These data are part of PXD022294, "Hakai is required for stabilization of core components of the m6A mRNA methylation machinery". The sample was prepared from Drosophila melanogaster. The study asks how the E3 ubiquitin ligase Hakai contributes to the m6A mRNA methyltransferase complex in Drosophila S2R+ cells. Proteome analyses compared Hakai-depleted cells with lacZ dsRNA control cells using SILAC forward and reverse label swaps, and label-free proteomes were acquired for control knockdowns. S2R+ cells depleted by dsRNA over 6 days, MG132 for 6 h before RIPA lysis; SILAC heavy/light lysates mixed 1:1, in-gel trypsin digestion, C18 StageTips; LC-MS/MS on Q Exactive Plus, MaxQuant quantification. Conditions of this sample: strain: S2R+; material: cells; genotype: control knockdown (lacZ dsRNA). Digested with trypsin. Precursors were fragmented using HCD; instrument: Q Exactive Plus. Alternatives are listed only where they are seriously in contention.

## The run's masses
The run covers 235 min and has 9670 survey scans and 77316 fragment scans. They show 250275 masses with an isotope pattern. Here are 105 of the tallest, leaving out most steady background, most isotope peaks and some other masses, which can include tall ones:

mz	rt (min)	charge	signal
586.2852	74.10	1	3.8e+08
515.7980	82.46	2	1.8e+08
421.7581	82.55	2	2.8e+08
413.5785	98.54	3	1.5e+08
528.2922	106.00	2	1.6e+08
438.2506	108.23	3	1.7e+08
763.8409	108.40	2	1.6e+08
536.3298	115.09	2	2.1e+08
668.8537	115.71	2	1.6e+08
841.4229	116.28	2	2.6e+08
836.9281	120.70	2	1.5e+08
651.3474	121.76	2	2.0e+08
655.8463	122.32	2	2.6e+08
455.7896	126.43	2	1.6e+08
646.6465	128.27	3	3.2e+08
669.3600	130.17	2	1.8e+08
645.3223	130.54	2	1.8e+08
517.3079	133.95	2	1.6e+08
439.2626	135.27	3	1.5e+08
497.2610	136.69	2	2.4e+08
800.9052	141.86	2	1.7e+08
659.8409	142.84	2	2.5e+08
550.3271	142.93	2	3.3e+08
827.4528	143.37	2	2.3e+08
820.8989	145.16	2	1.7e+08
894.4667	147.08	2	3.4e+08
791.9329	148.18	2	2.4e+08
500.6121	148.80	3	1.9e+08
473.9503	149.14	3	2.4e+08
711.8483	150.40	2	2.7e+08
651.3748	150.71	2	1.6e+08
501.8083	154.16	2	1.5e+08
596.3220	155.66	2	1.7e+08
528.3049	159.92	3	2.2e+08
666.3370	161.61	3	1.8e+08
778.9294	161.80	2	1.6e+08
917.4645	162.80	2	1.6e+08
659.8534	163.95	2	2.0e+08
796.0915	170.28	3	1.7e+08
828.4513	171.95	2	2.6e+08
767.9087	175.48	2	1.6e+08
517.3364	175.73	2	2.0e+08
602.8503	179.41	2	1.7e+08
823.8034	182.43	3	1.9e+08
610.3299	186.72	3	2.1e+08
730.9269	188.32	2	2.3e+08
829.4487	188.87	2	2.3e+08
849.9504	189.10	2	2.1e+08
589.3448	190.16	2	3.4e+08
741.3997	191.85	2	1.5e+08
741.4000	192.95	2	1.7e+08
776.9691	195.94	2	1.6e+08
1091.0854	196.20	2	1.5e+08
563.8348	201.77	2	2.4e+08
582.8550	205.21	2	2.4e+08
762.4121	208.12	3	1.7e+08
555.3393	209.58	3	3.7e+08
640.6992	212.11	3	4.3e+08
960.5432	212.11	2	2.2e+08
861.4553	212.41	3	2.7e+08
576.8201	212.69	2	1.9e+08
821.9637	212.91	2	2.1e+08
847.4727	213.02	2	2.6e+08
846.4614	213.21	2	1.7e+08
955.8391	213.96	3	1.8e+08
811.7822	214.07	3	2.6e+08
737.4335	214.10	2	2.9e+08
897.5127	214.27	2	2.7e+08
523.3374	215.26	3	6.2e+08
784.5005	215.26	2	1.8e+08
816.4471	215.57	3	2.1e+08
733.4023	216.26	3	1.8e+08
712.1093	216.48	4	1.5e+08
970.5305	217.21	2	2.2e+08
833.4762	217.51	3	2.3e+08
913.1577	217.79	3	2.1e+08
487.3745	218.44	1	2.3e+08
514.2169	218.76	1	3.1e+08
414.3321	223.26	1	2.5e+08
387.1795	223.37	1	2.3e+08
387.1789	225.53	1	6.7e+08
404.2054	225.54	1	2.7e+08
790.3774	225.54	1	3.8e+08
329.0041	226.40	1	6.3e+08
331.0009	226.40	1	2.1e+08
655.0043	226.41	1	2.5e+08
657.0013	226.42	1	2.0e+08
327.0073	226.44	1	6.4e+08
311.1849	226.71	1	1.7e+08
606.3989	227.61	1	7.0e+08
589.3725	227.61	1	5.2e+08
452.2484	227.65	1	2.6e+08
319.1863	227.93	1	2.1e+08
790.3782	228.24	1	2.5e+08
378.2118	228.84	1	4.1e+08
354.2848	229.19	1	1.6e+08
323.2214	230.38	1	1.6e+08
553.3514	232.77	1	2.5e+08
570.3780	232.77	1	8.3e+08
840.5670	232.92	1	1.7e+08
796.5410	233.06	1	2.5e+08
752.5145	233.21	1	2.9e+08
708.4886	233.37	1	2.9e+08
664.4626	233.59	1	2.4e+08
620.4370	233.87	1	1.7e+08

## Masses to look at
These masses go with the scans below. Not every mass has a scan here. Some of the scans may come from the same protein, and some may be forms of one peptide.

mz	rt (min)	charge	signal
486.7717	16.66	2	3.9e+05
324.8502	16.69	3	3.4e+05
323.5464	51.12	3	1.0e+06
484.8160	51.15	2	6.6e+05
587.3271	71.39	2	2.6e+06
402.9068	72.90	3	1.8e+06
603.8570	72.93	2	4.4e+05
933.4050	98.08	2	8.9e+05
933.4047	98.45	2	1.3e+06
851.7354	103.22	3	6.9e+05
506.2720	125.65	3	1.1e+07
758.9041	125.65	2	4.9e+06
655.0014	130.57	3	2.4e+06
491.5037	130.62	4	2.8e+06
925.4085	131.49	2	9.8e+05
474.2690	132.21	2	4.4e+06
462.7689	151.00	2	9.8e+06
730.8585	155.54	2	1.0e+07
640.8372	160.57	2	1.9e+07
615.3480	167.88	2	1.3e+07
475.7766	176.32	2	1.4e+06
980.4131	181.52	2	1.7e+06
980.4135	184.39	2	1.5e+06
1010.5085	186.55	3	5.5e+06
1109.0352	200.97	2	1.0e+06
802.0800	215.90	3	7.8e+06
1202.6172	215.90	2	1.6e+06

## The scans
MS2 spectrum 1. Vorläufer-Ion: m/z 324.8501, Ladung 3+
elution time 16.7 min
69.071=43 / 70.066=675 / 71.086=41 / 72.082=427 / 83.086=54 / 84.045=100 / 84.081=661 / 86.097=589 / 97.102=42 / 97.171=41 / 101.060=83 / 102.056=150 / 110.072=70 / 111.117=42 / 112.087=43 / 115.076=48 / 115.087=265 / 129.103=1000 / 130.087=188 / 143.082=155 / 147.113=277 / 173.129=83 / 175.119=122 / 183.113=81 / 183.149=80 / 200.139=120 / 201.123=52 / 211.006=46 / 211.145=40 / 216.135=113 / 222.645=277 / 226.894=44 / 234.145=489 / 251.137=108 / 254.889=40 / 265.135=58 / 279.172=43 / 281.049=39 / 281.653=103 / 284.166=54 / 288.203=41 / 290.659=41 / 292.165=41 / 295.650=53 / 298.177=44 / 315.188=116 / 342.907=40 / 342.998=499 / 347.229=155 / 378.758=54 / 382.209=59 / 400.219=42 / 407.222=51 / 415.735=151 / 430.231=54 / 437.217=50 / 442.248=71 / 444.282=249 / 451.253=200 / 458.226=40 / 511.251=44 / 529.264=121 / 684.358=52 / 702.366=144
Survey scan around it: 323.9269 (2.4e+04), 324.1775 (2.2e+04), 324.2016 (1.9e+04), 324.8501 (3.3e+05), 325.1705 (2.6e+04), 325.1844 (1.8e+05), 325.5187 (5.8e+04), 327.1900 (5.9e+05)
Candidate sequences:
1) AAKEEPLSK 99%
From: RNA helicase aquarius (salsa, Q7KSN8)
Fragment ions: 147.113 -> y1; 234.145 -> y2; 347.229 -> y3; 444.282 -> y4; 222.645 -> y4²⁺; 702.366 -> y6; 415.735 -> y7²⁺; 451.253 -> y8²⁺; 143.082 -> b2; 400.219 -> b4; 529.264 -> b5; 265.135 -> b5²⁺; 129.103 -> y1-H2O; 130.087 -> y1-NH3; 216.135 -> y2-H2O; 684.358 -> y6-H2O; 407.222 -> y7-NH3²⁺; 442.248 -> y8-H2O²⁺; 382.209 -> b4-H2O; 511.251 -> b5-H2O; 115.087 -> a2; 173.129 -> internal LS-CO; 183.113 -> internal LS-H2O; 183.149 -> internal PL-CO; 200.139 -> internal AK; 201.123 -> internal LS; 211.145 -> internal PL; 298.177 -> internal PLS; 458.226 -> internal AKEE; 70.066 -> P immonium; 84.045 -> E-H2O immonium; 84.081 -> K-NH3 immonium; 86.097 -> L/I immonium; 102.056 -> E immonium

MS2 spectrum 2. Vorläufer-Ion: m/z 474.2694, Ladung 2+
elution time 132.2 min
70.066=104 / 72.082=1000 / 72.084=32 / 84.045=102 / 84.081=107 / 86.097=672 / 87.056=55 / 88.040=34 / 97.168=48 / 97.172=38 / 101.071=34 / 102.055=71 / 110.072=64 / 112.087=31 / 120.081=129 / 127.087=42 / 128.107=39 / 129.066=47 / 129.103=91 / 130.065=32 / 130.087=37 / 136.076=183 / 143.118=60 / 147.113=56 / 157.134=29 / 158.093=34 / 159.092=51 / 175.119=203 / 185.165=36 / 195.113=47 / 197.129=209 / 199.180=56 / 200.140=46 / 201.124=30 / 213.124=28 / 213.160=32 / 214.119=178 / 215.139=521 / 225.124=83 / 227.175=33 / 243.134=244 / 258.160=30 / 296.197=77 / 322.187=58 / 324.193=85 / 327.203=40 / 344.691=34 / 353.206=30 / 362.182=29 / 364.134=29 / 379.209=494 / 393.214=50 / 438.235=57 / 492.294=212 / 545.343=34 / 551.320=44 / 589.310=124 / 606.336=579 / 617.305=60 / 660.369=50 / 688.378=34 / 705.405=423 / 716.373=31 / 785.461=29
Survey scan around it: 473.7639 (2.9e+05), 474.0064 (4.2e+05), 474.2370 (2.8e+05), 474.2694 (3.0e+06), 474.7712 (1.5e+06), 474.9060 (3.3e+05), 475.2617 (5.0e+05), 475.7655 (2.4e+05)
Candidate sequences:
1) ELVNLGFR 99%
From: RNA helicase aquarius (salsa, Q7KSN8)
Fragment ions: 175.119 -> y1; 322.187 -> y2; 379.209 -> y3; 492.294 -> y4; 606.336 -> y5; 705.405 -> y6; 353.206 -> y6²⁺; 243.134 -> b2; 158.093 -> y1-NH3; 362.182 -> y3-NH3; 589.310 -> y5-NH3; 688.378 -> y6-NH3; 344.691 -> y6-NH3²⁺; 225.124 -> b2-H2O; 324.193 -> b3-H2O; 438.235 -> b4-H2O; 551.320 -> b5-H2O; 102.055 -> a1; 215.139 -> a2; 185.165 -> internal LV-CO; 213.160 -> internal LV; 214.119 -> internal VN; 327.203 -> internal LVN; 72.082 -> V immonium; 84.045 -> E-H2O immonium; 86.097 -> L/I immonium; 87.056 -> N immonium; 112.087 -> R-NH3 immonium; 120.081 -> F immonium

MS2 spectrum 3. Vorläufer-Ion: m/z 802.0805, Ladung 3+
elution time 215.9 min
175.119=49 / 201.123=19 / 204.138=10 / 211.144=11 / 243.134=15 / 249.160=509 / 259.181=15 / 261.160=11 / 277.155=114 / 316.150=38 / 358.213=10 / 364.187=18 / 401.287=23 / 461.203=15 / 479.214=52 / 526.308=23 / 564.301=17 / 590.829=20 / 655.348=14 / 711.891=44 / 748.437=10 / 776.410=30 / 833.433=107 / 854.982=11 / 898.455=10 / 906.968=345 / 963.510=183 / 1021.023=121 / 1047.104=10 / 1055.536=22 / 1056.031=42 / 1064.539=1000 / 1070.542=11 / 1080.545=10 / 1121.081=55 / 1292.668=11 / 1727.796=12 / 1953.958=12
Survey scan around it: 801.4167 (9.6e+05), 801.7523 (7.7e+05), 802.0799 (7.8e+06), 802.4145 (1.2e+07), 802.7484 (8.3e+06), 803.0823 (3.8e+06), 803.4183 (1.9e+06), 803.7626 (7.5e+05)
Candidate sequences:
1) YISDIFNELEEFRAFELLR 99%
From: RNA helicase aquarius (salsa, Q7KSN8)
Fragment ions: 175.119 -> y1; 401.287 -> y3; 748.437 -> y6; 526.308 -> y8²⁺; 590.829 -> y9²⁺; 655.348 -> y10²⁺; 711.891 -> y11²⁺; 776.410 -> y12²⁺; 833.433 -> y13²⁺; 906.968 -> y14²⁺; 963.510 -> y15²⁺; 1021.023 -> y16²⁺; 1064.539 -> y17²⁺; 1121.081 -> y18²⁺; 277.155 -> b2; 364.187 -> b3; 479.214 -> b4; 1292.668 -> y10-NH3; 898.455 -> y14-NH3²⁺; 1055.536 -> y17-H2O²⁺; 1056.031 -> y17-NH3²⁺; 461.203 -> b4-H2O; 249.160 -> a2; 201.123 -> internal IS; 243.134 -> internal EL; 261.160 -> internal IF; 316.150 -> internal ISD

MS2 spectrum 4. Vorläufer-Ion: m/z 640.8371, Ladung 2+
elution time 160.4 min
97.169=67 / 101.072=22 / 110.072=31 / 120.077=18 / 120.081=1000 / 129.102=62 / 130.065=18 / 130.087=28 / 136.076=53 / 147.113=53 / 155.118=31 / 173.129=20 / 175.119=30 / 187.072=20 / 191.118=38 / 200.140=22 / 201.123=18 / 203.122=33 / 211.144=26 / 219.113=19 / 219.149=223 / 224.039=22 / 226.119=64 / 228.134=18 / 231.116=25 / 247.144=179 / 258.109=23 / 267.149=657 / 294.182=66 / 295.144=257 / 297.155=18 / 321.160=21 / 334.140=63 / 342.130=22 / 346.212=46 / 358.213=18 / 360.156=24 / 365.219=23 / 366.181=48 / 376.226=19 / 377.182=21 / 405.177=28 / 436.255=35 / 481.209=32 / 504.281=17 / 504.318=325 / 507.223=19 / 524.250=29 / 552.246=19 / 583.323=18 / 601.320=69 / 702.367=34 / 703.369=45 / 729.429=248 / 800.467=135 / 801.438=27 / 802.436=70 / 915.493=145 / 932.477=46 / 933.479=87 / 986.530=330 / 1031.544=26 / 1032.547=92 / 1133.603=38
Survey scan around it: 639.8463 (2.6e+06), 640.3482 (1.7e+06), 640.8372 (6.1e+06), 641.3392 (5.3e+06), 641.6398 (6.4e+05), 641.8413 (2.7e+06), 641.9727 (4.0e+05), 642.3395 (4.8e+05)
Candidate sequences:
1) FFADAPQPLFK 99%
From: RNA helicase aquarius (salsa, Q7KSN8)
Fragment ions: 147.113 -> y1; 294.182 -> y2; 504.318 -> y4; 729.429 -> y6; 365.219 -> y6²⁺; 800.467 -> y7; 915.493 -> y8; 986.530 -> y9; 1133.603 -> y10; 295.144 -> b2; 366.181 -> b3; 481.209 -> b4; 552.246 -> b5; 129.102 -> y1-H2O; 130.087 -> y1-NH3; 267.149 -> a2; 524.250 -> a5; 187.072 -> internal AD; 191.118 -> internal FA-CO; 211.144 -> internal PL; 219.113 -> internal FA; 226.119 -> internal PQ; 258.109 -> internal ADA; 297.155 -> internal APQ; 334.140 -> internal FAD; 358.213 -> internal PLF; 405.177 -> internal FADA; 436.255 -> internal PQPL; 583.323 -> internal PQPLF; 101.072 -> Q immonium; 120.081 -> F immonium

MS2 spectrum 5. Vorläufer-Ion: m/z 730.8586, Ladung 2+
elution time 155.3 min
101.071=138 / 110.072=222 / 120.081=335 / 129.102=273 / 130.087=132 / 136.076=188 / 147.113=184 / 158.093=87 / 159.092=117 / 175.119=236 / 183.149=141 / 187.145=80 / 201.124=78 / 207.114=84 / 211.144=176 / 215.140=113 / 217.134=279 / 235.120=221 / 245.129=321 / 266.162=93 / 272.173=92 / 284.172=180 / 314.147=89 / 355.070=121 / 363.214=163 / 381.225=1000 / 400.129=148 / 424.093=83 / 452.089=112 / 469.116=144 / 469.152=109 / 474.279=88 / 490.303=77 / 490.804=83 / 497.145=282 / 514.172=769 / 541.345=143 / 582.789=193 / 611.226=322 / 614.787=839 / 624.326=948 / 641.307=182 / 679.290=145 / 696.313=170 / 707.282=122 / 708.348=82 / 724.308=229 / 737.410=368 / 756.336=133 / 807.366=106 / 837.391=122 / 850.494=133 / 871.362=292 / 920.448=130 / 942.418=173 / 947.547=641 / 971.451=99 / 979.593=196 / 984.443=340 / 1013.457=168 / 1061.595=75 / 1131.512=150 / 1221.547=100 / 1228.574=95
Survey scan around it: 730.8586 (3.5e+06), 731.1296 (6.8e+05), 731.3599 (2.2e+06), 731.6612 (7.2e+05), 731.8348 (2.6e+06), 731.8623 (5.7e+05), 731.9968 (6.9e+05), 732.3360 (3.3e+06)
Candidate sequences:
1) C[+125.0477]GNNPLIGWPHK 99%
From: RNA helicase aquarius (salsa, Q7KSN8)
Fragment ions: 147.113 -> y1; 284.172 -> y2; 381.225 -> y3; 624.326 -> y5; 737.410 -> y6; 850.494 -> y7; 947.547 -> y8; 474.279 -> y8²⁺; 1061.595 -> y9; 400.129 -> b3; 514.172 -> b4; 611.226 -> b5; 724.308 -> b6; 837.391 -> b7; 129.102 -> y1-H2O; 130.087 -> y1-NH3; 266.162 -> y2-H2O; 363.214 -> y3-H2O; 497.145 -> b4-NH3; 707.282 -> b6-NH3; 696.313 -> a6; 183.149 -> internal PL-CO; 211.144 -> internal PL; 235.120 -> internal PH; 110.072 -> H immonium; 159.092 -> W immonium
Further peaks fit a co-eluting peptide: FSPFLDDYGVM[+15.9949]R [z=2] - 175.119 -> y1; 641.307 -> y5; 756.336 -> y6; 871.362 -> y7; 984.443 -> y8; 1131.512 -> y9; 1228.574 -> y10

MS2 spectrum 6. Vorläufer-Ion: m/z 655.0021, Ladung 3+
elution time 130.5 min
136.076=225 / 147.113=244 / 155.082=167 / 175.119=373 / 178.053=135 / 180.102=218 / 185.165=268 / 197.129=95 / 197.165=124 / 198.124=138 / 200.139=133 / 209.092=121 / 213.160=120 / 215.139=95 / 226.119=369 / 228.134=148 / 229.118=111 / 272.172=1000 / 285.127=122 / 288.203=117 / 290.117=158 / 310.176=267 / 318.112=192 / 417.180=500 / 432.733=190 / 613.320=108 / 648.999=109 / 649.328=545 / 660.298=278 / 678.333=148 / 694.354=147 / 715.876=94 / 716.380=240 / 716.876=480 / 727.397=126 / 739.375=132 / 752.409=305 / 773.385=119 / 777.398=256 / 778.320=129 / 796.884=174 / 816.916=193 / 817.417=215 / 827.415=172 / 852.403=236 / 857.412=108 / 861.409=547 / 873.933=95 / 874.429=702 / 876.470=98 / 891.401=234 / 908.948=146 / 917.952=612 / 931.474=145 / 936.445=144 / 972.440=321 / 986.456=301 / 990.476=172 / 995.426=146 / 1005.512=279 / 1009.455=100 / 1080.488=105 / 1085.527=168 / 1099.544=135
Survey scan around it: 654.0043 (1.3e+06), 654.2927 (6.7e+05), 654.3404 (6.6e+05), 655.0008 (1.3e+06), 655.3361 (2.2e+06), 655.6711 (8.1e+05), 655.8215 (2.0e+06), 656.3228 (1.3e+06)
Candidate sequences:
1) KLEDLQHIFERDEYK 98%
From: RNA helicase aquarius (salsa, Q7KSN8)
Fragment ions: 147.113 -> y1; 310.176 -> y2; 986.456 -> y7; 1099.544 -> y8; 739.375 -> y11²⁺; 796.884 -> y12²⁺; 861.409 -> y13²⁺; 917.952 -> y14²⁺; 727.397 -> b6; 432.733 -> b7²⁺; 827.415 -> b13²⁺; 908.948 -> b14²⁺; 852.403 -> y13-H2O²⁺; 648.999 -> precursor-H2O³⁺; 649.328 -> precursor-NH3³⁺; 136.076 -> Y immonium

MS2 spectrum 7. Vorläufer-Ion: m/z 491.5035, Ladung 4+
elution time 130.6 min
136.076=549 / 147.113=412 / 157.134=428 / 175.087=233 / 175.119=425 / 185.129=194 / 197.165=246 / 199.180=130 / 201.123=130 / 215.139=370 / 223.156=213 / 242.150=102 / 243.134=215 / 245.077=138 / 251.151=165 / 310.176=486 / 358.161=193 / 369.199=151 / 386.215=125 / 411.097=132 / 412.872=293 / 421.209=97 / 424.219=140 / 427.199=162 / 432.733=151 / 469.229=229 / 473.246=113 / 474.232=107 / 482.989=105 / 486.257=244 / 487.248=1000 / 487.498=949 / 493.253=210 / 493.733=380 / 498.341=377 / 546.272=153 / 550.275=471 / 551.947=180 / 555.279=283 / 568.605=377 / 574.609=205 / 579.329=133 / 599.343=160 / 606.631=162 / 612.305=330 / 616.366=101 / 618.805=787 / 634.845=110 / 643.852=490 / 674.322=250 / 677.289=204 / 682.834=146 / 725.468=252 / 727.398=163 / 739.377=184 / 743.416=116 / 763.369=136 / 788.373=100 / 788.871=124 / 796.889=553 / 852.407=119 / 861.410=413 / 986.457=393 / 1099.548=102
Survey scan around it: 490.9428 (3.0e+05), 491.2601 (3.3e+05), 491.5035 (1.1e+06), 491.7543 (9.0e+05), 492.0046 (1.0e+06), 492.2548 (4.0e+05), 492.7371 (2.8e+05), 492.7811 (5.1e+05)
Same neutral mass as scan 6, in a different charge state and at about the same time. Shared peaks include scan 6's b7²⁺, y1, y2, y7, y8, y11²⁺, y12²⁺ and y13²⁺.
Candidate sequences:
1) KLEDLQHIFERDEYK 99%
From: RNA helicase aquarius (salsa, Q7KSN8)
Fragment ions: 147.113 -> y1; 310.176 -> y2; 986.457 -> y7; 493.733 -> y7²⁺; 1099.548 -> y8; 550.275 -> y8²⁺; 618.805 -> y9²⁺; 412.872 -> y9³⁺; 682.834 -> y10²⁺; 739.377 -> y11²⁺; 493.253 -> y11³⁺; 796.889 -> y12²⁺; 861.410 -> y13²⁺; 574.609 -> y13³⁺; 612.305 -> y14³⁺; 486.257 -> b4; 599.343 -> b5; 727.398 -> b6; 432.733 -> b7²⁺; 551.947 -> b13³⁺; 421.209 -> y3-H2O; 674.322 -> y10-NH3²⁺; 788.373 -> y12-NH3²⁺; 852.407 -> y13-H2O²⁺; 469.229 -> b4-NH3; 424.219 -> b7-NH3²⁺; 487.248 -> precursor-NH3⁴⁺; 215.139 -> internal LE-CO; 223.156 -> internal HI-CO; 242.150 -> internal LQ; 243.134 -> internal LE; 245.077 -> internal ED; 251.151 -> internal HI; 358.161 -> internal LED; 136.076 -> Y immonium; 487.498 -> precursor-NH3⁴⁺ M+1; 788.871 -> y12-NH3²⁺ M+1

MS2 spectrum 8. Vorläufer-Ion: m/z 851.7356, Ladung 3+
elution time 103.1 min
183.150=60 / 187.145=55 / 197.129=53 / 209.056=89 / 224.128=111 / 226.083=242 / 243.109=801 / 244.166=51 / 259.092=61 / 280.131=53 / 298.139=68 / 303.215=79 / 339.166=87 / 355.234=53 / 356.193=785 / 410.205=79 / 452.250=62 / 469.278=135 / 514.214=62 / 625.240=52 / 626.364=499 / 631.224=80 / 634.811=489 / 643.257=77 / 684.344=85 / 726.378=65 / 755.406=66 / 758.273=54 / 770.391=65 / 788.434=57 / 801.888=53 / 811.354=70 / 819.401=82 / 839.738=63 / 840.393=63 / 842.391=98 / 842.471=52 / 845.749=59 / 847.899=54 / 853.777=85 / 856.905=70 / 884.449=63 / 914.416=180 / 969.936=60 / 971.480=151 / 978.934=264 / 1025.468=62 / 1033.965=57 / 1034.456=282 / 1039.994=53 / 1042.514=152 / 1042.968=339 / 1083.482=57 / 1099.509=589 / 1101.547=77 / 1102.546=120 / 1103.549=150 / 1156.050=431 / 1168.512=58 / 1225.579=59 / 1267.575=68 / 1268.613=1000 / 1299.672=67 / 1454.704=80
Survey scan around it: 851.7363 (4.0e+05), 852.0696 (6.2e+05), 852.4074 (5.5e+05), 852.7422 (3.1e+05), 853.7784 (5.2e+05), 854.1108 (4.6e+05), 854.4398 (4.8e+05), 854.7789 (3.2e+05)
Candidate sequences:
1) NQLLQEDEESVPEASEEPPEKR 99%
From: RNA helicase aquarius (salsa, Q7KSN8)
Fragment ions: 303.215 -> y2; 626.364 -> y5; 755.406 -> y6; 884.449 -> y7; 971.480 -> y8; 1042.514 -> y9; 1268.613 -> y11; 634.811 -> y11²⁺; 684.344 -> y12²⁺; 1454.704 -> y13; 856.905 -> y15²⁺; 914.416 -> y16²⁺; 978.934 -> y17²⁺; 1042.968 -> y18²⁺; 1156.050 -> y20²⁺; 243.109 -> b2; 356.193 -> b3; 469.278 -> b4; 726.378 -> b6; 847.899 -> y15-H2O²⁺; 969.936 -> y17-H2O²⁺; 1033.965 -> y18-H2O²⁺; 1034.456 -> y18-NH3²⁺; 226.083 -> b2-NH3; 339.166 -> b3-NH3; 452.250 -> b4-NH3; 1168.512 -> b10-H2O; 1267.575 -> b11-H2O; 197.129 -> internal VP; 259.092 -> internal EE; 280.131 -> internal PEA-H2O; 298.139 -> internal PEA; 355.234 -> internal QLL; 514.214 -> internal PEASE; 643.257 -> internal PEASEE

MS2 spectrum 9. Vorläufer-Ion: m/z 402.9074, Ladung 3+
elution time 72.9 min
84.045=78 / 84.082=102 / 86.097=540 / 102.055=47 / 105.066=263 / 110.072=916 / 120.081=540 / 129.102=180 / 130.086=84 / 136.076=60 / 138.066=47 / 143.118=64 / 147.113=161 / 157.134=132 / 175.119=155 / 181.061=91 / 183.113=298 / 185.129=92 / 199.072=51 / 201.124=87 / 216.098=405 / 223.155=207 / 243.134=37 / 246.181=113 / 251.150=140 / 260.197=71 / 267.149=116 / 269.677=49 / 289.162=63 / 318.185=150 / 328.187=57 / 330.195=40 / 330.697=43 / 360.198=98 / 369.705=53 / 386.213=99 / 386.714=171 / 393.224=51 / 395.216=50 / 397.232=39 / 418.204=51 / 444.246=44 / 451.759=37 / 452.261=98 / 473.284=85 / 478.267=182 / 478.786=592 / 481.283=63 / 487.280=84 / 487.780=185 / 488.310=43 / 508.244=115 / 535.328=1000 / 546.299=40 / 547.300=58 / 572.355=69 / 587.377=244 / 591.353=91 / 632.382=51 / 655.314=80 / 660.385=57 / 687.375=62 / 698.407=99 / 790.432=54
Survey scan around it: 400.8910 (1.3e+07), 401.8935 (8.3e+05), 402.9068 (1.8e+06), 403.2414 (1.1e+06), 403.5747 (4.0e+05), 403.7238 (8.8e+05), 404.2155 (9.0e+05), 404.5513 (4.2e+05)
Candidate sequences:
1) HLIRDVINAR 99%
From: RNA helicase aquarius (salsa, Q7KSN8)
Fragment ions: 175.119 -> y1; 360.198 -> y3; 473.284 -> y4; 572.355 -> y5; 687.375 -> y6; 478.786 -> y8²⁺; 535.328 -> y9²⁺; 251.150 -> b2; 318.185 -> b5²⁺; 481.283 -> b8²⁺; 223.155 -> a2; 397.232 -> precursor-NH3³⁺; 328.187 -> internal DVI; 86.097 -> L/I immonium; 110.072 -> H immonium

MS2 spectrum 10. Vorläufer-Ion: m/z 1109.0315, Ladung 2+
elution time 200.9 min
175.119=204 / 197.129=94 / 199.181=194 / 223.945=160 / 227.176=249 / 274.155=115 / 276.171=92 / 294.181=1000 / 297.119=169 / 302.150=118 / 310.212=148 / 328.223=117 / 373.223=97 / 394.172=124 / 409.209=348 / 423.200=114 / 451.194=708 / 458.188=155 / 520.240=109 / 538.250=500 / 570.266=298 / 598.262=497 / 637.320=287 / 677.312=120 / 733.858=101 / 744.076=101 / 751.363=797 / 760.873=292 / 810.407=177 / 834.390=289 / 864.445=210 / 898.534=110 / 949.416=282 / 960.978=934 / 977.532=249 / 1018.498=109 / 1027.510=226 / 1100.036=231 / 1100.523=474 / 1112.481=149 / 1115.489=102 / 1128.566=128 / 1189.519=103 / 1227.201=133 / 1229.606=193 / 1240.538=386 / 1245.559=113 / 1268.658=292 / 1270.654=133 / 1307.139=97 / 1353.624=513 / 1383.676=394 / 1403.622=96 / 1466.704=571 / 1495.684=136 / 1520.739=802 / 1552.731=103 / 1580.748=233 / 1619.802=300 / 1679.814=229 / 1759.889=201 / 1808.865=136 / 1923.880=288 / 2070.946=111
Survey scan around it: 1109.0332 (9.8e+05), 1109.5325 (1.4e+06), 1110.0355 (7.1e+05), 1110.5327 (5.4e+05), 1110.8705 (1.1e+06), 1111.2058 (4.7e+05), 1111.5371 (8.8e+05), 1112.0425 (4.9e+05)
Candidate sequences:
1) [-17.0265]-QANPGFVHDYQLINVEDFK 99%
From: RNA helicase aquarius (salsa, Q7KSN8)
Fragment ions: 294.181 -> y2; 409.209 -> y3; 538.250 -> y4; 637.320 -> y5; 751.363 -> y6; 864.445 -> y7; 977.532 -> y8; 1268.658 -> y10; 1383.676 -> y11; 1520.739 -> y12; 760.873 -> y12²⁺; 1619.802 -> y13; 810.407 -> y13²⁺; 960.978 -> y16²⁺; 297.119 -> b3; 394.172 -> b4; 451.194 -> b5; 598.262 -> b6; 834.390 -> b8; 949.416 -> b9; 1112.481 -> b10; 1240.538 -> b11; 1353.624 -> b12; 677.312 -> b12²⁺; 1466.704 -> b13; 733.858 -> b13²⁺; 1580.748 -> b14; 1679.814 -> b15; 1808.865 -> b16; 1923.880 -> b17; 2070.946 -> b18; 276.171 -> y2-H2O; 520.240 -> y4-H2O; 423.200 -> a5; 570.266 -> a6; 1100.036 -> precursor-H2O²⁺; 1100.523 -> precursor-NH3²⁺; 199.181 -> internal LI-CO; 227.176 -> internal LI; 302.150 -> internal PGF; 458.188 -> internal NVED

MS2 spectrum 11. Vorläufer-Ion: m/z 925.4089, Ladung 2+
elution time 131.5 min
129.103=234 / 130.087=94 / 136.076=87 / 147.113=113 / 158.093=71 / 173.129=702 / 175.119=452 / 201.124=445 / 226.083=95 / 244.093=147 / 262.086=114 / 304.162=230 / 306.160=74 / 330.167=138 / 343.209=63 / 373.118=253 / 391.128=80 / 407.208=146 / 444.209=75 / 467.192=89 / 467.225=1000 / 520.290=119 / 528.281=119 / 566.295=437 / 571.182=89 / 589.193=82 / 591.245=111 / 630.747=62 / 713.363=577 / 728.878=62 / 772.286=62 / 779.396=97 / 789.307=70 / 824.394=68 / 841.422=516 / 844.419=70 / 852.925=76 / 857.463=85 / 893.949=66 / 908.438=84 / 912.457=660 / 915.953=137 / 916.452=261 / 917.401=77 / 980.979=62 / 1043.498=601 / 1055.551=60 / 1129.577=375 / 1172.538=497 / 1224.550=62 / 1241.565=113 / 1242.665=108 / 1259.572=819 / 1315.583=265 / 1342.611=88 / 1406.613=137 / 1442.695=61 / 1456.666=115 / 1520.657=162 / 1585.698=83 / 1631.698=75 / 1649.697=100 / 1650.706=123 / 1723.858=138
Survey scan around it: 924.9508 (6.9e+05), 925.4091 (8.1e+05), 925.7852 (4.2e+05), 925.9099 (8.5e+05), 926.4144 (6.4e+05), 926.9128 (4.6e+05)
Candidate sequences:
1) TVENM[+15.9949]SEMAQFVYER 99%
From: RNA helicase aquarius (salsa, Q7KSN8)
Fragment ions: 175.119 -> y1; 304.162 -> y2; 467.225 -> y3; 566.295 -> y4; 713.363 -> y5; 841.422 -> y6; 912.457 -> y7; 1043.498 -> y8; 1172.538 -> y9; 1259.572 -> y10; 1406.613 -> y11; 1520.657 -> y12; 1649.697 -> y13; 201.124 -> b2; 330.167 -> b3; 444.209 -> b4; 591.245 -> b5; 158.093 -> y1-NH3; 824.394 -> y6-NH3; 1241.565 -> y10-H2O; 1342.611 -> y11-CH4SO; 1585.698 -> y13-CH4SO; 1631.698 -> y13-H2O; 789.307 -> b7-H2O; 173.129 -> a2; 226.083 -> internal EN-H2O; 244.093 -> internal EN; 262.086 -> internal NM[+15.9949]; 373.118 -> internal ENM[+15.9949]-H2O; 391.128 -> internal ENM[+15.9949]; 136.076 -> Y immonium; 1650.706 -> y13 M+1

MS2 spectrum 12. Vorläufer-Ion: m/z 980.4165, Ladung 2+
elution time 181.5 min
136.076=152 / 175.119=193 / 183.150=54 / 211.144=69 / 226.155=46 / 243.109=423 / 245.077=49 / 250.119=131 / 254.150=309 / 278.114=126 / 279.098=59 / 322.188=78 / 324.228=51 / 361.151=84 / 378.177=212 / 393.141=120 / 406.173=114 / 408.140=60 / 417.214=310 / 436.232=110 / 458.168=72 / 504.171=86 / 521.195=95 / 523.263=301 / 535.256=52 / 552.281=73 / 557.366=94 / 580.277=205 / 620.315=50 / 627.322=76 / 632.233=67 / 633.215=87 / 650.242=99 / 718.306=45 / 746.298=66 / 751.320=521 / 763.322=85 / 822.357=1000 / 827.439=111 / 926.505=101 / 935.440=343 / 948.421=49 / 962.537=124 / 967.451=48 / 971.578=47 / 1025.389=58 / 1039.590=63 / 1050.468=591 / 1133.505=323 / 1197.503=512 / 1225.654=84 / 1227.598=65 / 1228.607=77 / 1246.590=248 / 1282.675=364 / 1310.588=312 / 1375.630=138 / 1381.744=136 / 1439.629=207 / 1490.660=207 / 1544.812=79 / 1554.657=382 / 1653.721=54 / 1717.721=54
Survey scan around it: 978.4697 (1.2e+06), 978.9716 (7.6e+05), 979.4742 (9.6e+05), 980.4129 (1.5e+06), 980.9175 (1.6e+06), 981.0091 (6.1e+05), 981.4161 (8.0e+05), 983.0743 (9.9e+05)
Candidate sequences:
1) GANYDELM[+15.9949]DIAC[+125.0477]SNFR 99%
From: RNA helicase aquarius (salsa, Q7KSN8)
Fragment ions: 175.119 -> y1; 322.188 -> y2; 436.232 -> y3; 523.263 -> y4; 751.320 -> y5; 822.357 -> y6; 935.440 -> y7; 1050.468 -> y8; 1197.503 -> y9; 1310.588 -> y10; 1439.629 -> y11; 1554.657 -> y12; 1717.721 -> y13; 243.109 -> b3; 406.173 -> b4; 521.195 -> b5; 650.242 -> b6; 763.322 -> b7; 1025.389 -> b9; 1133.505 -> y9-CH4SO; 1246.590 -> y10-CH4SO; 1375.630 -> y11-CH4SO; 1490.660 -> y12-CH4SO; 1653.721 -> y13-CH4SO; 504.171 -> b5-NH3; 632.233 -> b6-H2O; 633.215 -> b6-NH3; 746.298 -> b7-NH3; 378.177 -> a4; 948.421 -> precursor-CH4SO²⁺; 245.077 -> internal DE; 250.119 -> internal NY-CO; 278.114 -> internal NY; 279.098 -> internal YD; 393.141 -> internal NYD; 408.140 -> internal YDE; 136.076 -> Y immonium

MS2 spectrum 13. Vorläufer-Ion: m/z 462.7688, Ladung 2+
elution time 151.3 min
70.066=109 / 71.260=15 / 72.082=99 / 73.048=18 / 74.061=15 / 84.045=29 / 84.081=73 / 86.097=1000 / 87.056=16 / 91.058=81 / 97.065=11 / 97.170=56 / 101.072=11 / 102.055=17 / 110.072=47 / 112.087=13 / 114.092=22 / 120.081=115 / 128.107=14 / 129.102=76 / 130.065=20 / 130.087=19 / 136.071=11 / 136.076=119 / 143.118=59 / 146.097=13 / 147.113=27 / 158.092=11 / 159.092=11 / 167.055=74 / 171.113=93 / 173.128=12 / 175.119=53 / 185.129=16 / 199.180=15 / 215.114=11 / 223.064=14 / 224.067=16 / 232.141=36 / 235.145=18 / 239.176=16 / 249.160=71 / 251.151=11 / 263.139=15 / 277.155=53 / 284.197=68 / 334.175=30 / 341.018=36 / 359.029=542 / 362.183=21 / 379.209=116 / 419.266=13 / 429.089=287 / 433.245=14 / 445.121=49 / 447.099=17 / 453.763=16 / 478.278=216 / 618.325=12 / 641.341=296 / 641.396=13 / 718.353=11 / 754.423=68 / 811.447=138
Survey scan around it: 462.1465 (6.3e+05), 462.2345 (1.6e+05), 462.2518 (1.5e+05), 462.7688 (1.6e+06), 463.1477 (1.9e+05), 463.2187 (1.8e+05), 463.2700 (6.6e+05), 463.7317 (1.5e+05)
Candidate sequences:
1) LGLYVFGR 99%
From: RNA helicase aquarius (salsa, Q7KSN8)
Fragment ions: 175.119 -> y1; 232.141 -> y2; 379.209 -> y3; 478.278 -> y4; 641.341 -> y5; 754.423 -> y6; 811.447 -> y7; 171.113 -> b2; 284.197 -> b3; 158.092 -> y1-NH3; 215.114 -> y2-NH3; 362.183 -> y3-NH3; 143.118 -> a2; 453.763 -> precursor-H2O²⁺; 235.145 -> internal YV-CO; 249.160 -> internal LY-CO; 263.139 -> internal YV; 277.155 -> internal LY; 334.175 -> internal GLY; 433.245 -> internal GLYV; 72.082 -> V immonium; 86.097 -> L/I immonium; 112.087 -> R-NH3 immonium; 120.081 -> F immonium; 136.076 -> Y immonium

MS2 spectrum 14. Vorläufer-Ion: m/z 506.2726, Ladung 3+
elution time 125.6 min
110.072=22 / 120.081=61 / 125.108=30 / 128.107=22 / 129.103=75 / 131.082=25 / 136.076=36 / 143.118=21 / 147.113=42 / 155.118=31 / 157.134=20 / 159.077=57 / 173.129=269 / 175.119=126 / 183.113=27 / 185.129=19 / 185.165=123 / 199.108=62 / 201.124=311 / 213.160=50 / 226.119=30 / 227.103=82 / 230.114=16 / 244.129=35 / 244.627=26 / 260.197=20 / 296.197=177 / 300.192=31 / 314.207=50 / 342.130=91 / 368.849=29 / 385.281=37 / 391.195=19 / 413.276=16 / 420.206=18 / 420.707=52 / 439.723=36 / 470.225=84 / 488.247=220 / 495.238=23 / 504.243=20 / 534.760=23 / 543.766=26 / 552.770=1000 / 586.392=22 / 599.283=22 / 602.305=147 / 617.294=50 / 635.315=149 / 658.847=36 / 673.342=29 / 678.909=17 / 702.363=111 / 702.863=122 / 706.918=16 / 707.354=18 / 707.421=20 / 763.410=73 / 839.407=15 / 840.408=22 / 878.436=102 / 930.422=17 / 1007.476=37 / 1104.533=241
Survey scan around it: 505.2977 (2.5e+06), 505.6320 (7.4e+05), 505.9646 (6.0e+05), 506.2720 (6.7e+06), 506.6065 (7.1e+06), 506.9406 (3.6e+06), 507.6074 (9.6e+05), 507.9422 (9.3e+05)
Candidate sequences:
1) LSLVPEDKFPTDR 99%
From: RNA helicase aquarius (salsa, Q7KSN8)
Fragment ions: 175.119 -> y1; 391.195 -> y3; 488.247 -> y4; 244.627 -> y4²⁺; 635.315 -> y5; 763.410 -> y6; 878.436 -> y7; 439.723 -> y7²⁺; 1007.476 -> y8; 504.243 -> y8²⁺; 1104.533 -> y9; 552.770 -> y9²⁺; 602.305 -> y10²⁺; 658.847 -> y11²⁺; 702.363 -> y12²⁺; 201.124 -> b2; 314.207 -> b3; 413.276 -> b4; 495.238 -> y8-H2O²⁺; 543.766 -> y9-H2O²⁺; 183.113 -> b2-H2O; 296.197 -> b3-H2O; 173.129 -> a2; 385.281 -> a4; 185.165 -> internal LV-CO; 199.108 -> internal PT; 213.160 -> internal LV; 227.103 -> internal PE; 244.129 -> internal DK; 300.192 -> internal SLV; 342.130 -> internal PED; 470.225 -> internal PEDK; 617.294 -> internal PEDKF; 120.081 -> F immonium; 702.863 -> y12²⁺ M+1

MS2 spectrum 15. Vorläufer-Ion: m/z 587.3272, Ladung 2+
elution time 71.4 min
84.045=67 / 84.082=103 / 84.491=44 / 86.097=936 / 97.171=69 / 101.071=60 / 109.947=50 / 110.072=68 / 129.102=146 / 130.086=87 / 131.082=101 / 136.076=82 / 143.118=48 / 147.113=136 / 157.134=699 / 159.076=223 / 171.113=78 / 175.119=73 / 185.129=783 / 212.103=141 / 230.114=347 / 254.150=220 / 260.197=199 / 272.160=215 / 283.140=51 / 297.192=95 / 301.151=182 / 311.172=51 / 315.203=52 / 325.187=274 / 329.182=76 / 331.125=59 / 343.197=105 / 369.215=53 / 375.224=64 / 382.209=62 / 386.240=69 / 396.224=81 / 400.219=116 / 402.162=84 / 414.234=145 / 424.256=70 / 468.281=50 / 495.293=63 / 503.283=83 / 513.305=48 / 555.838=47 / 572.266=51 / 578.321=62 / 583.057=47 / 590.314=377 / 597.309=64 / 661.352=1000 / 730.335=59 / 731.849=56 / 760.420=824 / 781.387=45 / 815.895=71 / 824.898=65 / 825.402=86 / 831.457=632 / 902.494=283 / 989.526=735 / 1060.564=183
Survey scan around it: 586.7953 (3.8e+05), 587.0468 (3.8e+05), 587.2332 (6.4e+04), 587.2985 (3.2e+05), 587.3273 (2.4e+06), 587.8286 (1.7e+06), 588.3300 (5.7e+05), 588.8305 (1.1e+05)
Candidate sequences:
1) LASAAVASQDIK 99%
From: RNA helicase aquarius (salsa, Q7KSN8)
Fragment ions: 147.113 -> y1; 260.197 -> y2; 375.224 -> y3; 503.283 -> y4; 590.314 -> y5; 661.352 -> y6; 760.420 -> y7; 831.457 -> y8; 902.494 -> y9; 989.526 -> y10; 1060.564 -> y11; 185.129 -> b2; 272.160 -> b3; 343.197 -> b4; 414.234 -> b5; 513.305 -> b6; 129.102 -> y1-H2O; 130.086 -> y1-NH3; 254.150 -> b3-H2O; 325.187 -> b4-H2O; 396.224 -> b5-H2O; 495.293 -> b6-H2O; 157.134 -> a2; 315.203 -> a4; 386.240 -> a5; 578.321 -> precursor-H2O²⁺; 131.082 -> internal AS-CO; 143.118 -> internal AV-CO; 159.076 -> internal AS; 171.113 -> internal AV; 212.103 -> internal ASA-H2O; 230.114 -> internal ASA; 301.151 -> internal ASAA; 329.182 -> internal SAAV; 331.125 -> internal SQD; 402.162 -> internal ASQD; 84.045 -> Q-NH3 immonium; 84.082 -> K-NH3 immonium; 86.097 -> L/I immonium; 101.071 -> Q immonium

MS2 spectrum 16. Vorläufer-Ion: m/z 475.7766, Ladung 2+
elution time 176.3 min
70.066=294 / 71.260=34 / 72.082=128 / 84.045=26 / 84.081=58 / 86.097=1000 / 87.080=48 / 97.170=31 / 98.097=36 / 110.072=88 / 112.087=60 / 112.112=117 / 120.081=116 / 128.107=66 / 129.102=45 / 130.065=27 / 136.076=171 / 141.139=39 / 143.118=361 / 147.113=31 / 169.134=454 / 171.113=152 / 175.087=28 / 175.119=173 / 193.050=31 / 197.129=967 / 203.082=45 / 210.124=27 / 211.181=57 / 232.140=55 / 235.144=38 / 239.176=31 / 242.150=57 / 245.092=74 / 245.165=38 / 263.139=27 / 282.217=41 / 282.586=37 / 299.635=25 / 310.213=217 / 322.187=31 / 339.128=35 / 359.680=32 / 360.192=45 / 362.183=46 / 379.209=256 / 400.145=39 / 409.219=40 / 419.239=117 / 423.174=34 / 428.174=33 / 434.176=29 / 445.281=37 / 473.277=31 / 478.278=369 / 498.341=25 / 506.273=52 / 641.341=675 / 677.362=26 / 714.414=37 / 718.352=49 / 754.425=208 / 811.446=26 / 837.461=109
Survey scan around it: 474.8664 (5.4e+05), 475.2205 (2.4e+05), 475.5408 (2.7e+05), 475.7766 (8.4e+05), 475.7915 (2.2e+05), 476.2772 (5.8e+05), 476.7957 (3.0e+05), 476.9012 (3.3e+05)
Compared with scan 13, this peptide measures about 26.02 Da heavier. The peaks in common include scan 13's y1, y2, y3, y4, y5, y6 and y7. Moved by the same mass: scan 13's b2 to 197.129, b3 to 310.213.
Candidate sequences:
1) [+26.0157]-LGLYVFGR 85%
From: RNA helicase aquarius (salsa, Q7KSN8)
Fragment ions: 175.119 -> y1; 232.140 -> y2; 379.209 -> y3; 478.278 -> y4; 641.341 -> y5; 754.425 -> y6; 811.446 -> y7; 197.129 -> b2; 310.213 -> b3; 473.277 -> b4; 362.183 -> y3-NH3; 112.112 -> a1; 169.134 -> a2; 282.217 -> a3; 445.281 -> a4; 143.118 -> internal GL-CO; 171.113 -> internal GL; 235.144 -> internal YV-CO; 263.139 -> internal YV; 72.082 -> V immonium; 86.097 -> L/I immonium; 112.087 -> R-NH3 immonium; 120.081 -> F immonium; 136.076 -> Y immonium

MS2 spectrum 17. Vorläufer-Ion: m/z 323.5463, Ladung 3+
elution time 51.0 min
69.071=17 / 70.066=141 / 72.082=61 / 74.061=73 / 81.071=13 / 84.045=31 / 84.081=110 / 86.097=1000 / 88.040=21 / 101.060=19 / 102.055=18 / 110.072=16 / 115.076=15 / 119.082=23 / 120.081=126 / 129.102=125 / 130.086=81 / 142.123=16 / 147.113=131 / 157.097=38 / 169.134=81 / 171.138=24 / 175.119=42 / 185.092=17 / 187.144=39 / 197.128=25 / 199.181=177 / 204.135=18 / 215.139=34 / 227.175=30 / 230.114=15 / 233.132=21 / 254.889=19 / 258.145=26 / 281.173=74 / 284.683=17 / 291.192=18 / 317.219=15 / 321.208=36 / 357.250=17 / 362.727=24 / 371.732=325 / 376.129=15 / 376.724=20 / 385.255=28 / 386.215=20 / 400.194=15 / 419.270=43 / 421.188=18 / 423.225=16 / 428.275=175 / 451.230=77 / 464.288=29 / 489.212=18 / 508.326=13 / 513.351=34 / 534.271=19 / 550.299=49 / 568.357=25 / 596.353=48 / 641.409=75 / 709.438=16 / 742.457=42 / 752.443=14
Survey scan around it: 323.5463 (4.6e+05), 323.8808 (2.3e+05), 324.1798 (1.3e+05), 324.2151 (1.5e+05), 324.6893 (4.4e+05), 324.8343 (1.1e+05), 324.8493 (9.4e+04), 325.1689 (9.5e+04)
Candidate sequences:
1) LLTQRPLK 99%
From: RNA helicase aquarius (salsa, Q7KSN8)
Fragment ions: 147.113 -> y1; 74.061 -> y1²⁺; 357.250 -> y3; 513.351 -> y4; 641.409 -> y5; 321.208 -> y5²⁺; 742.457 -> y6; 371.732 -> y6²⁺; 428.275 -> y7²⁺; 227.175 -> b2; 709.438 -> b6; 129.102 -> y1-H2O; 130.086 -> y1-NH3; 362.727 -> y6-H2O²⁺; 419.270 -> y7-H2O²⁺; 199.181 -> a2; 187.144 -> internal LT-CO; 197.128 -> internal LT-H2O; 215.139 -> internal LT; 230.114 -> internal TQ; 386.215 -> internal TQR; 70.066 -> P immonium; 84.045 -> Q-NH3 immonium; 84.081 -> K-NH3 immonium; 86.097 -> L/I immonium

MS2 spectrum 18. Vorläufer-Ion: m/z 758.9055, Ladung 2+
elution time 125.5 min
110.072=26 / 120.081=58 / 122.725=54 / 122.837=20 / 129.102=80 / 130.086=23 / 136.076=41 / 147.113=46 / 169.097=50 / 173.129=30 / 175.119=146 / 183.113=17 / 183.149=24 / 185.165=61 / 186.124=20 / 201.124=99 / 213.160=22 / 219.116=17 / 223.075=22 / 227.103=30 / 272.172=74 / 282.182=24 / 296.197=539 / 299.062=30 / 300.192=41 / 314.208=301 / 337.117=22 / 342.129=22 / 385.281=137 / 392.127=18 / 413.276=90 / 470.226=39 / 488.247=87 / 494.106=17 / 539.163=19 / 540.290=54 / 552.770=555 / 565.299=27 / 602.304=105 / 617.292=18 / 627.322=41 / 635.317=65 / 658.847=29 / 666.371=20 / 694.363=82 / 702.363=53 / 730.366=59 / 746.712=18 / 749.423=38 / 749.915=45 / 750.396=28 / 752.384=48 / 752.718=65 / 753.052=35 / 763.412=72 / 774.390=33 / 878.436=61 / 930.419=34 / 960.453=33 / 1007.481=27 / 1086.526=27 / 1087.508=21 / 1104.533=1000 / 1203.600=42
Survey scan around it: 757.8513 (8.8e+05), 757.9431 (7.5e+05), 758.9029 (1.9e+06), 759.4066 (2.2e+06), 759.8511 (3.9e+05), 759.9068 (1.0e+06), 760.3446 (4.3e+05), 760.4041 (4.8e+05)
Same neutral mass as scan 14, at another charge and at about the same time. Shared peaks include scan 14's y6, y7, y8, y9, y9²⁺, y10²⁺, y11²⁺ and y12²⁺.
Candidate sequences:
1) LSLVPEDKFPTDR 99%
From: RNA helicase aquarius (salsa, Q7KSN8)
Fragment ions: 175.119 -> y1; 488.247 -> y4; 635.317 -> y5; 763.412 -> y6; 878.436 -> y7; 1007.481 -> y8; 1104.533 -> y9; 552.770 -> y9²⁺; 1203.600 -> y10; 602.304 -> y10²⁺; 658.847 -> y11²⁺; 702.363 -> y12²⁺; 201.124 -> b2; 314.208 -> b3; 413.276 -> b4; 1086.526 -> y9-H2O; 1087.508 -> y9-NH3; 183.113 -> b2-H2O; 296.197 -> b3-H2O; 173.129 -> a2; 385.281 -> a4; 750.396 -> precursor-NH3²⁺; 185.165 -> internal LV-CO; 213.160 -> internal LV; 227.103 -> internal PE; 282.182 -> internal SLV-H2O; 300.192 -> internal SLV; 342.129 -> internal PED; 470.226 -> internal PEDK; 617.292 -> internal PEDKF; 120.081 -> F immonium

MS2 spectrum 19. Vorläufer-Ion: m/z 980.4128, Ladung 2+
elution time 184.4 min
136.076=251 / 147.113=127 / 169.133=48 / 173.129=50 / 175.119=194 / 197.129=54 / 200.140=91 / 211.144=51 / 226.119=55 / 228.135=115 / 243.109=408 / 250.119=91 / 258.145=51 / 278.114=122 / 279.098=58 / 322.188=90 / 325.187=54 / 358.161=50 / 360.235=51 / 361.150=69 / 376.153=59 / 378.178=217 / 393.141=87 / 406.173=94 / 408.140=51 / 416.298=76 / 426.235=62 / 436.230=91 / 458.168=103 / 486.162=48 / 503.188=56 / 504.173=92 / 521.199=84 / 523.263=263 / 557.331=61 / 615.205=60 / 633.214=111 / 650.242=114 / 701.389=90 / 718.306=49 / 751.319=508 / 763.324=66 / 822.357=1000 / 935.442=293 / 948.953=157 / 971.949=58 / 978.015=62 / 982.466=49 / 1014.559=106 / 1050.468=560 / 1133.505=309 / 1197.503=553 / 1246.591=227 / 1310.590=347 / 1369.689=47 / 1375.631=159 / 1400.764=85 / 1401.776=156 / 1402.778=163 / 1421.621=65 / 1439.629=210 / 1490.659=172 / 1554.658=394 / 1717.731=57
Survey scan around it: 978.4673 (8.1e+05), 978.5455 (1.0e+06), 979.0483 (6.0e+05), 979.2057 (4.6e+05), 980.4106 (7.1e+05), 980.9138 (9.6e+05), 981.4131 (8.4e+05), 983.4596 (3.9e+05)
The same precursor as scan 12, but 3 min later. Recurring here: scan 12's y6, y7, y8, y9, y10, y11, y12 and y13.
Candidate sequences:
1) GANYDELM[+15.9949]DIAC[+125.0477]SNFR 99%
From: RNA helicase aquarius (salsa, Q7KSN8)
Fragment ions: 175.119 -> y1; 322.188 -> y2; 436.230 -> y3; 523.263 -> y4; 751.319 -> y5; 822.357 -> y6; 935.442 -> y7; 1050.468 -> y8; 1197.503 -> y9; 1310.590 -> y10; 1439.629 -> y11; 1554.658 -> y12; 1717.731 -> y13; 243.109 -> b3; 406.173 -> b4; 521.199 -> b5; 650.242 -> b6; 763.324 -> b7; 1133.505 -> y9-CH4SO; 1246.591 -> y10-CH4SO; 1375.631 -> y11-CH4SO; 1421.621 -> y11-H2O; 1490.659 -> y12-CH4SO; 503.188 -> b5-H2O; 504.173 -> b5-NH3; 633.214 -> b6-NH3; 378.178 -> a4; 250.119 -> internal NY-CO; 278.114 -> internal NY; 279.098 -> internal YD; 358.161 -> internal DEL; 376.153 -> internal LM[+15.9949]D; 393.141 -> internal NYD; 408.140 -> internal YDE; 136.076 -> Y immonium

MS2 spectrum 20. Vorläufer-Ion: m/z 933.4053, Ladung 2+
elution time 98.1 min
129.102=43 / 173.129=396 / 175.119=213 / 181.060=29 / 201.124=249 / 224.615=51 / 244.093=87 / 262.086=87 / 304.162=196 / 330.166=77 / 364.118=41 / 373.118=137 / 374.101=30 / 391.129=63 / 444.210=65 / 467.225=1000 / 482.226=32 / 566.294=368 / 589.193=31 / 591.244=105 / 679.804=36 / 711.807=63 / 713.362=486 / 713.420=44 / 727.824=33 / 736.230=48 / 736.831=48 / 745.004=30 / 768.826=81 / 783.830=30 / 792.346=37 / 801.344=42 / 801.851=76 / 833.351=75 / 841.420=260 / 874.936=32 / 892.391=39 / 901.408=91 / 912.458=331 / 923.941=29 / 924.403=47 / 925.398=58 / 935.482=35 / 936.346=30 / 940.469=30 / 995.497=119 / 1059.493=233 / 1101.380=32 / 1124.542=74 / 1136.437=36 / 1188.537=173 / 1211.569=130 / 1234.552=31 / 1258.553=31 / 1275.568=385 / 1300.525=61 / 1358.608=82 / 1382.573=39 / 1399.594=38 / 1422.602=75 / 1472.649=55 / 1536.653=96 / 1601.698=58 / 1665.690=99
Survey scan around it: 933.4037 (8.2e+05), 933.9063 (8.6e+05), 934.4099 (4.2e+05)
Relative to scan 11, this peptide measures about 15.99 Da heavier. Recurring here: that scan's b5, y1, y2, y3, y4, y5, y6 and y7. Moved by the same mass: scan 11's y8 to 1059.493, y9 to 1188.537, y10 to 1275.568, y11 to 1422.602, y12 to 1536.653.
Candidate sequences:
1) TVENM[+15.9949]SEM[+15.9949]AQFVYER 99%
From: RNA helicase aquarius (salsa, Q7KSN8)
Fragment ions: 175.119 -> y1; 304.162 -> y2; 467.225 -> y3; 566.294 -> y4; 713.362 -> y5; 841.420 -> y6; 912.458 -> y7; 1059.493 -> y8; 1188.537 -> y9; 1275.568 -> y10; 1422.602 -> y11; 711.807 -> y11²⁺; 1536.653 -> y12; 768.826 -> y12²⁺; 1665.690 -> y13; 833.351 -> y13²⁺; 201.124 -> b2; 330.166 -> b3; 444.210 -> b4; 591.244 -> b5; 1300.525 -> b11; 1399.594 -> b12; 995.497 -> y8-CH4SO; 1124.542 -> y9-CH4SO; 1211.569 -> y10-CH4SO; 1258.553 -> y10-NH3; 1358.608 -> y11-CH4SO; 679.804 -> y11-CH4SO²⁺; 1472.649 -> y12-CH4SO; 736.831 -> y12-CH4SO²⁺; 1601.698 -> y13-CH4SO; 801.344 -> y13-CH4SO²⁺; 936.346 -> b8-H2O; 1382.573 -> b12-NH3; 173.129 -> a2; 901.408 -> precursor-CH4SO²⁺; 924.403 -> precursor-H2O²⁺; 244.093 -> internal EN; 262.086 -> internal NM[+15.9949]; 364.118 -> internal M[+15.9949]SE; 373.118 -> internal ENM[+15.9949]-H2O; 391.129 -> internal ENM[+15.9949]; 801.851 -> y13-CH4SO²⁺ M+1

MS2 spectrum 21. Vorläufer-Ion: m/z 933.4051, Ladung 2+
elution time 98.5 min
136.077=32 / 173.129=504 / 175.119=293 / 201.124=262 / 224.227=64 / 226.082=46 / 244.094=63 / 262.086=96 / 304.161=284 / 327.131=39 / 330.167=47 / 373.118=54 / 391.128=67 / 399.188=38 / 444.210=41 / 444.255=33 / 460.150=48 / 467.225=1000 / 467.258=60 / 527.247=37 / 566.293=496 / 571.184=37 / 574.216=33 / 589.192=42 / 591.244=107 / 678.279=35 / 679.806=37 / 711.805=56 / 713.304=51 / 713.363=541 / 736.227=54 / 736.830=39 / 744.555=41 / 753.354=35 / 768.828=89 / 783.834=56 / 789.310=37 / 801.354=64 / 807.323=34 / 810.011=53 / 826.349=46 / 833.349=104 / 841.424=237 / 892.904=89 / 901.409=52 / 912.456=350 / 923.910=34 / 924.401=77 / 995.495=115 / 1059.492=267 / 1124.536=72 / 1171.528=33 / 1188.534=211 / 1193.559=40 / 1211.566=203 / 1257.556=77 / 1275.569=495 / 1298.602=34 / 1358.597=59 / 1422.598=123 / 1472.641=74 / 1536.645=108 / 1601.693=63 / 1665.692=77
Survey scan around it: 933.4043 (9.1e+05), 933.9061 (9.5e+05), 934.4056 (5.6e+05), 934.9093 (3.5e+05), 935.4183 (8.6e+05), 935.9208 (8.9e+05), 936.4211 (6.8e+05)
Same precursor as scan 20 and at about the same time. Recurring here: that scan's y9, y10, y11, y11²⁺, y12, y12²⁺, y13 and y13²⁺.
Candidate sequences:
1) TVENM[+15.9949]SEM[+15.9949]AQFVYER 99%
From: RNA helicase aquarius (salsa, Q7KSN8)
Fragment ions: 175.119 -> y1; 304.161 -> y2; 467.225 -> y3; 566.293 -> y4; 713.363 -> y5; 841.424 -> y6; 912.456 -> y7; 1059.492 -> y8; 1188.534 -> y9; 1275.569 -> y10; 1422.598 -> y11; 711.805 -> y11²⁺; 1536.645 -> y12; 768.828 -> y12²⁺; 1665.692 -> y13; 833.349 -> y13²⁺; 201.124 -> b2; 330.167 -> b3; 444.210 -> b4; 591.244 -> b5; 678.279 -> b6; 807.323 -> b7; 995.495 -> y8-CH4SO; 1124.536 -> y9-CH4SO; 1211.566 -> y10-CH4SO; 1257.556 -> y10-H2O; 1358.597 -> y11-CH4SO; 679.806 -> y11-CH4SO²⁺; 1472.641 -> y12-CH4SO; 736.830 -> y12-CH4SO²⁺; 1601.693 -> y13-CH4SO; 801.354 -> y13-CH4SO²⁺; 527.247 -> b5-CH4SO; 574.216 -> b5-NH3; 789.310 -> b7-H2O; 173.129 -> a2; 901.409 -> precursor-CH4SO²⁺; 924.401 -> precursor-H2O²⁺; 226.082 -> internal EN-H2O; 244.094 -> internal EN; 262.086 -> internal NM[+15.9949]; 373.118 -> internal ENM[+15.9949]-H2O; 391.128 -> internal ENM[+15.9949]; 136.077 -> Y immonium

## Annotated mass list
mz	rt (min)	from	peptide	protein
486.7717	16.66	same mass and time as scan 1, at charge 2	AAKEEPLSK	salsa
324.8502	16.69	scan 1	AAKEEPLSK	salsa
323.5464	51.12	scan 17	LLTQRPLK	salsa
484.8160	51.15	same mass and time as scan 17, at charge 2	LLTQRPLK	salsa
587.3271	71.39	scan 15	LASAAVASQDIK	salsa
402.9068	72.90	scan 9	HLIRDVINAR	salsa
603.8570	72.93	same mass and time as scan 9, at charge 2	HLIRDVINAR	salsa
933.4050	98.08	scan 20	TVENM[+15.9949]SEM[+15.9949]AQFVYER	salsa
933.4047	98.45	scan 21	TVENM[+15.9949]SEM[+15.9949]AQFVYER	salsa
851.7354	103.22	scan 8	NQLLQEDEESVPEASEEPPEKR	salsa
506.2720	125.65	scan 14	LSLVPEDKFPTDR	salsa
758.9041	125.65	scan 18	LSLVPEDKFPTDR	salsa
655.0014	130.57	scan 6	KLEDLQHIFERDEYK	salsa
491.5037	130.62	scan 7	KLEDLQHIFERDEYK	salsa
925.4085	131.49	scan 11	TVENM[+15.9949]SEMAQFVYER	salsa
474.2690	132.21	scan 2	ELVNLGFR	salsa
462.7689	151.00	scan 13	LGLYVFGR	salsa
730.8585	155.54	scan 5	C[+125.0477]GNNPLIGWPHK	salsa
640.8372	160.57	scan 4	FFADAPQPLFK	salsa
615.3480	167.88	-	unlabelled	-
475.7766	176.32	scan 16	[+26.0157]-LGLYVFGR	salsa
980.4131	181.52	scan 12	GANYDELM[+15.9949]DIAC[+125.0477]SNFR	salsa
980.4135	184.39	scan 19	GANYDELM[+15.9949]DIAC[+125.0477]SNFR	salsa
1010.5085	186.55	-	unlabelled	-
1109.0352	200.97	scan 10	[-17.0265]-QANPGFVHDYQLINVEDFK	salsa
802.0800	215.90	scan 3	YISDIFNELEEFRAFELLR	salsa
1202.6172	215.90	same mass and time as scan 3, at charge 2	YISDIFNELEEFRAFELLR	salsa

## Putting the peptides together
- Scans 1, 2, 3, 4, 5, 6, 7, 8, 9, 10, 11, 12, 13, 14, 15, 16, 17, 18, 19, 20 and 21: 15 peptides of RNA helicase aquarius (salsa, Q7KSN8). These scans cover residues 989-1034, 1064-1071, 1169-1202, 1251-1272, 1315-1322, 1338-1385 and 1408-1438 of its 1486 residues.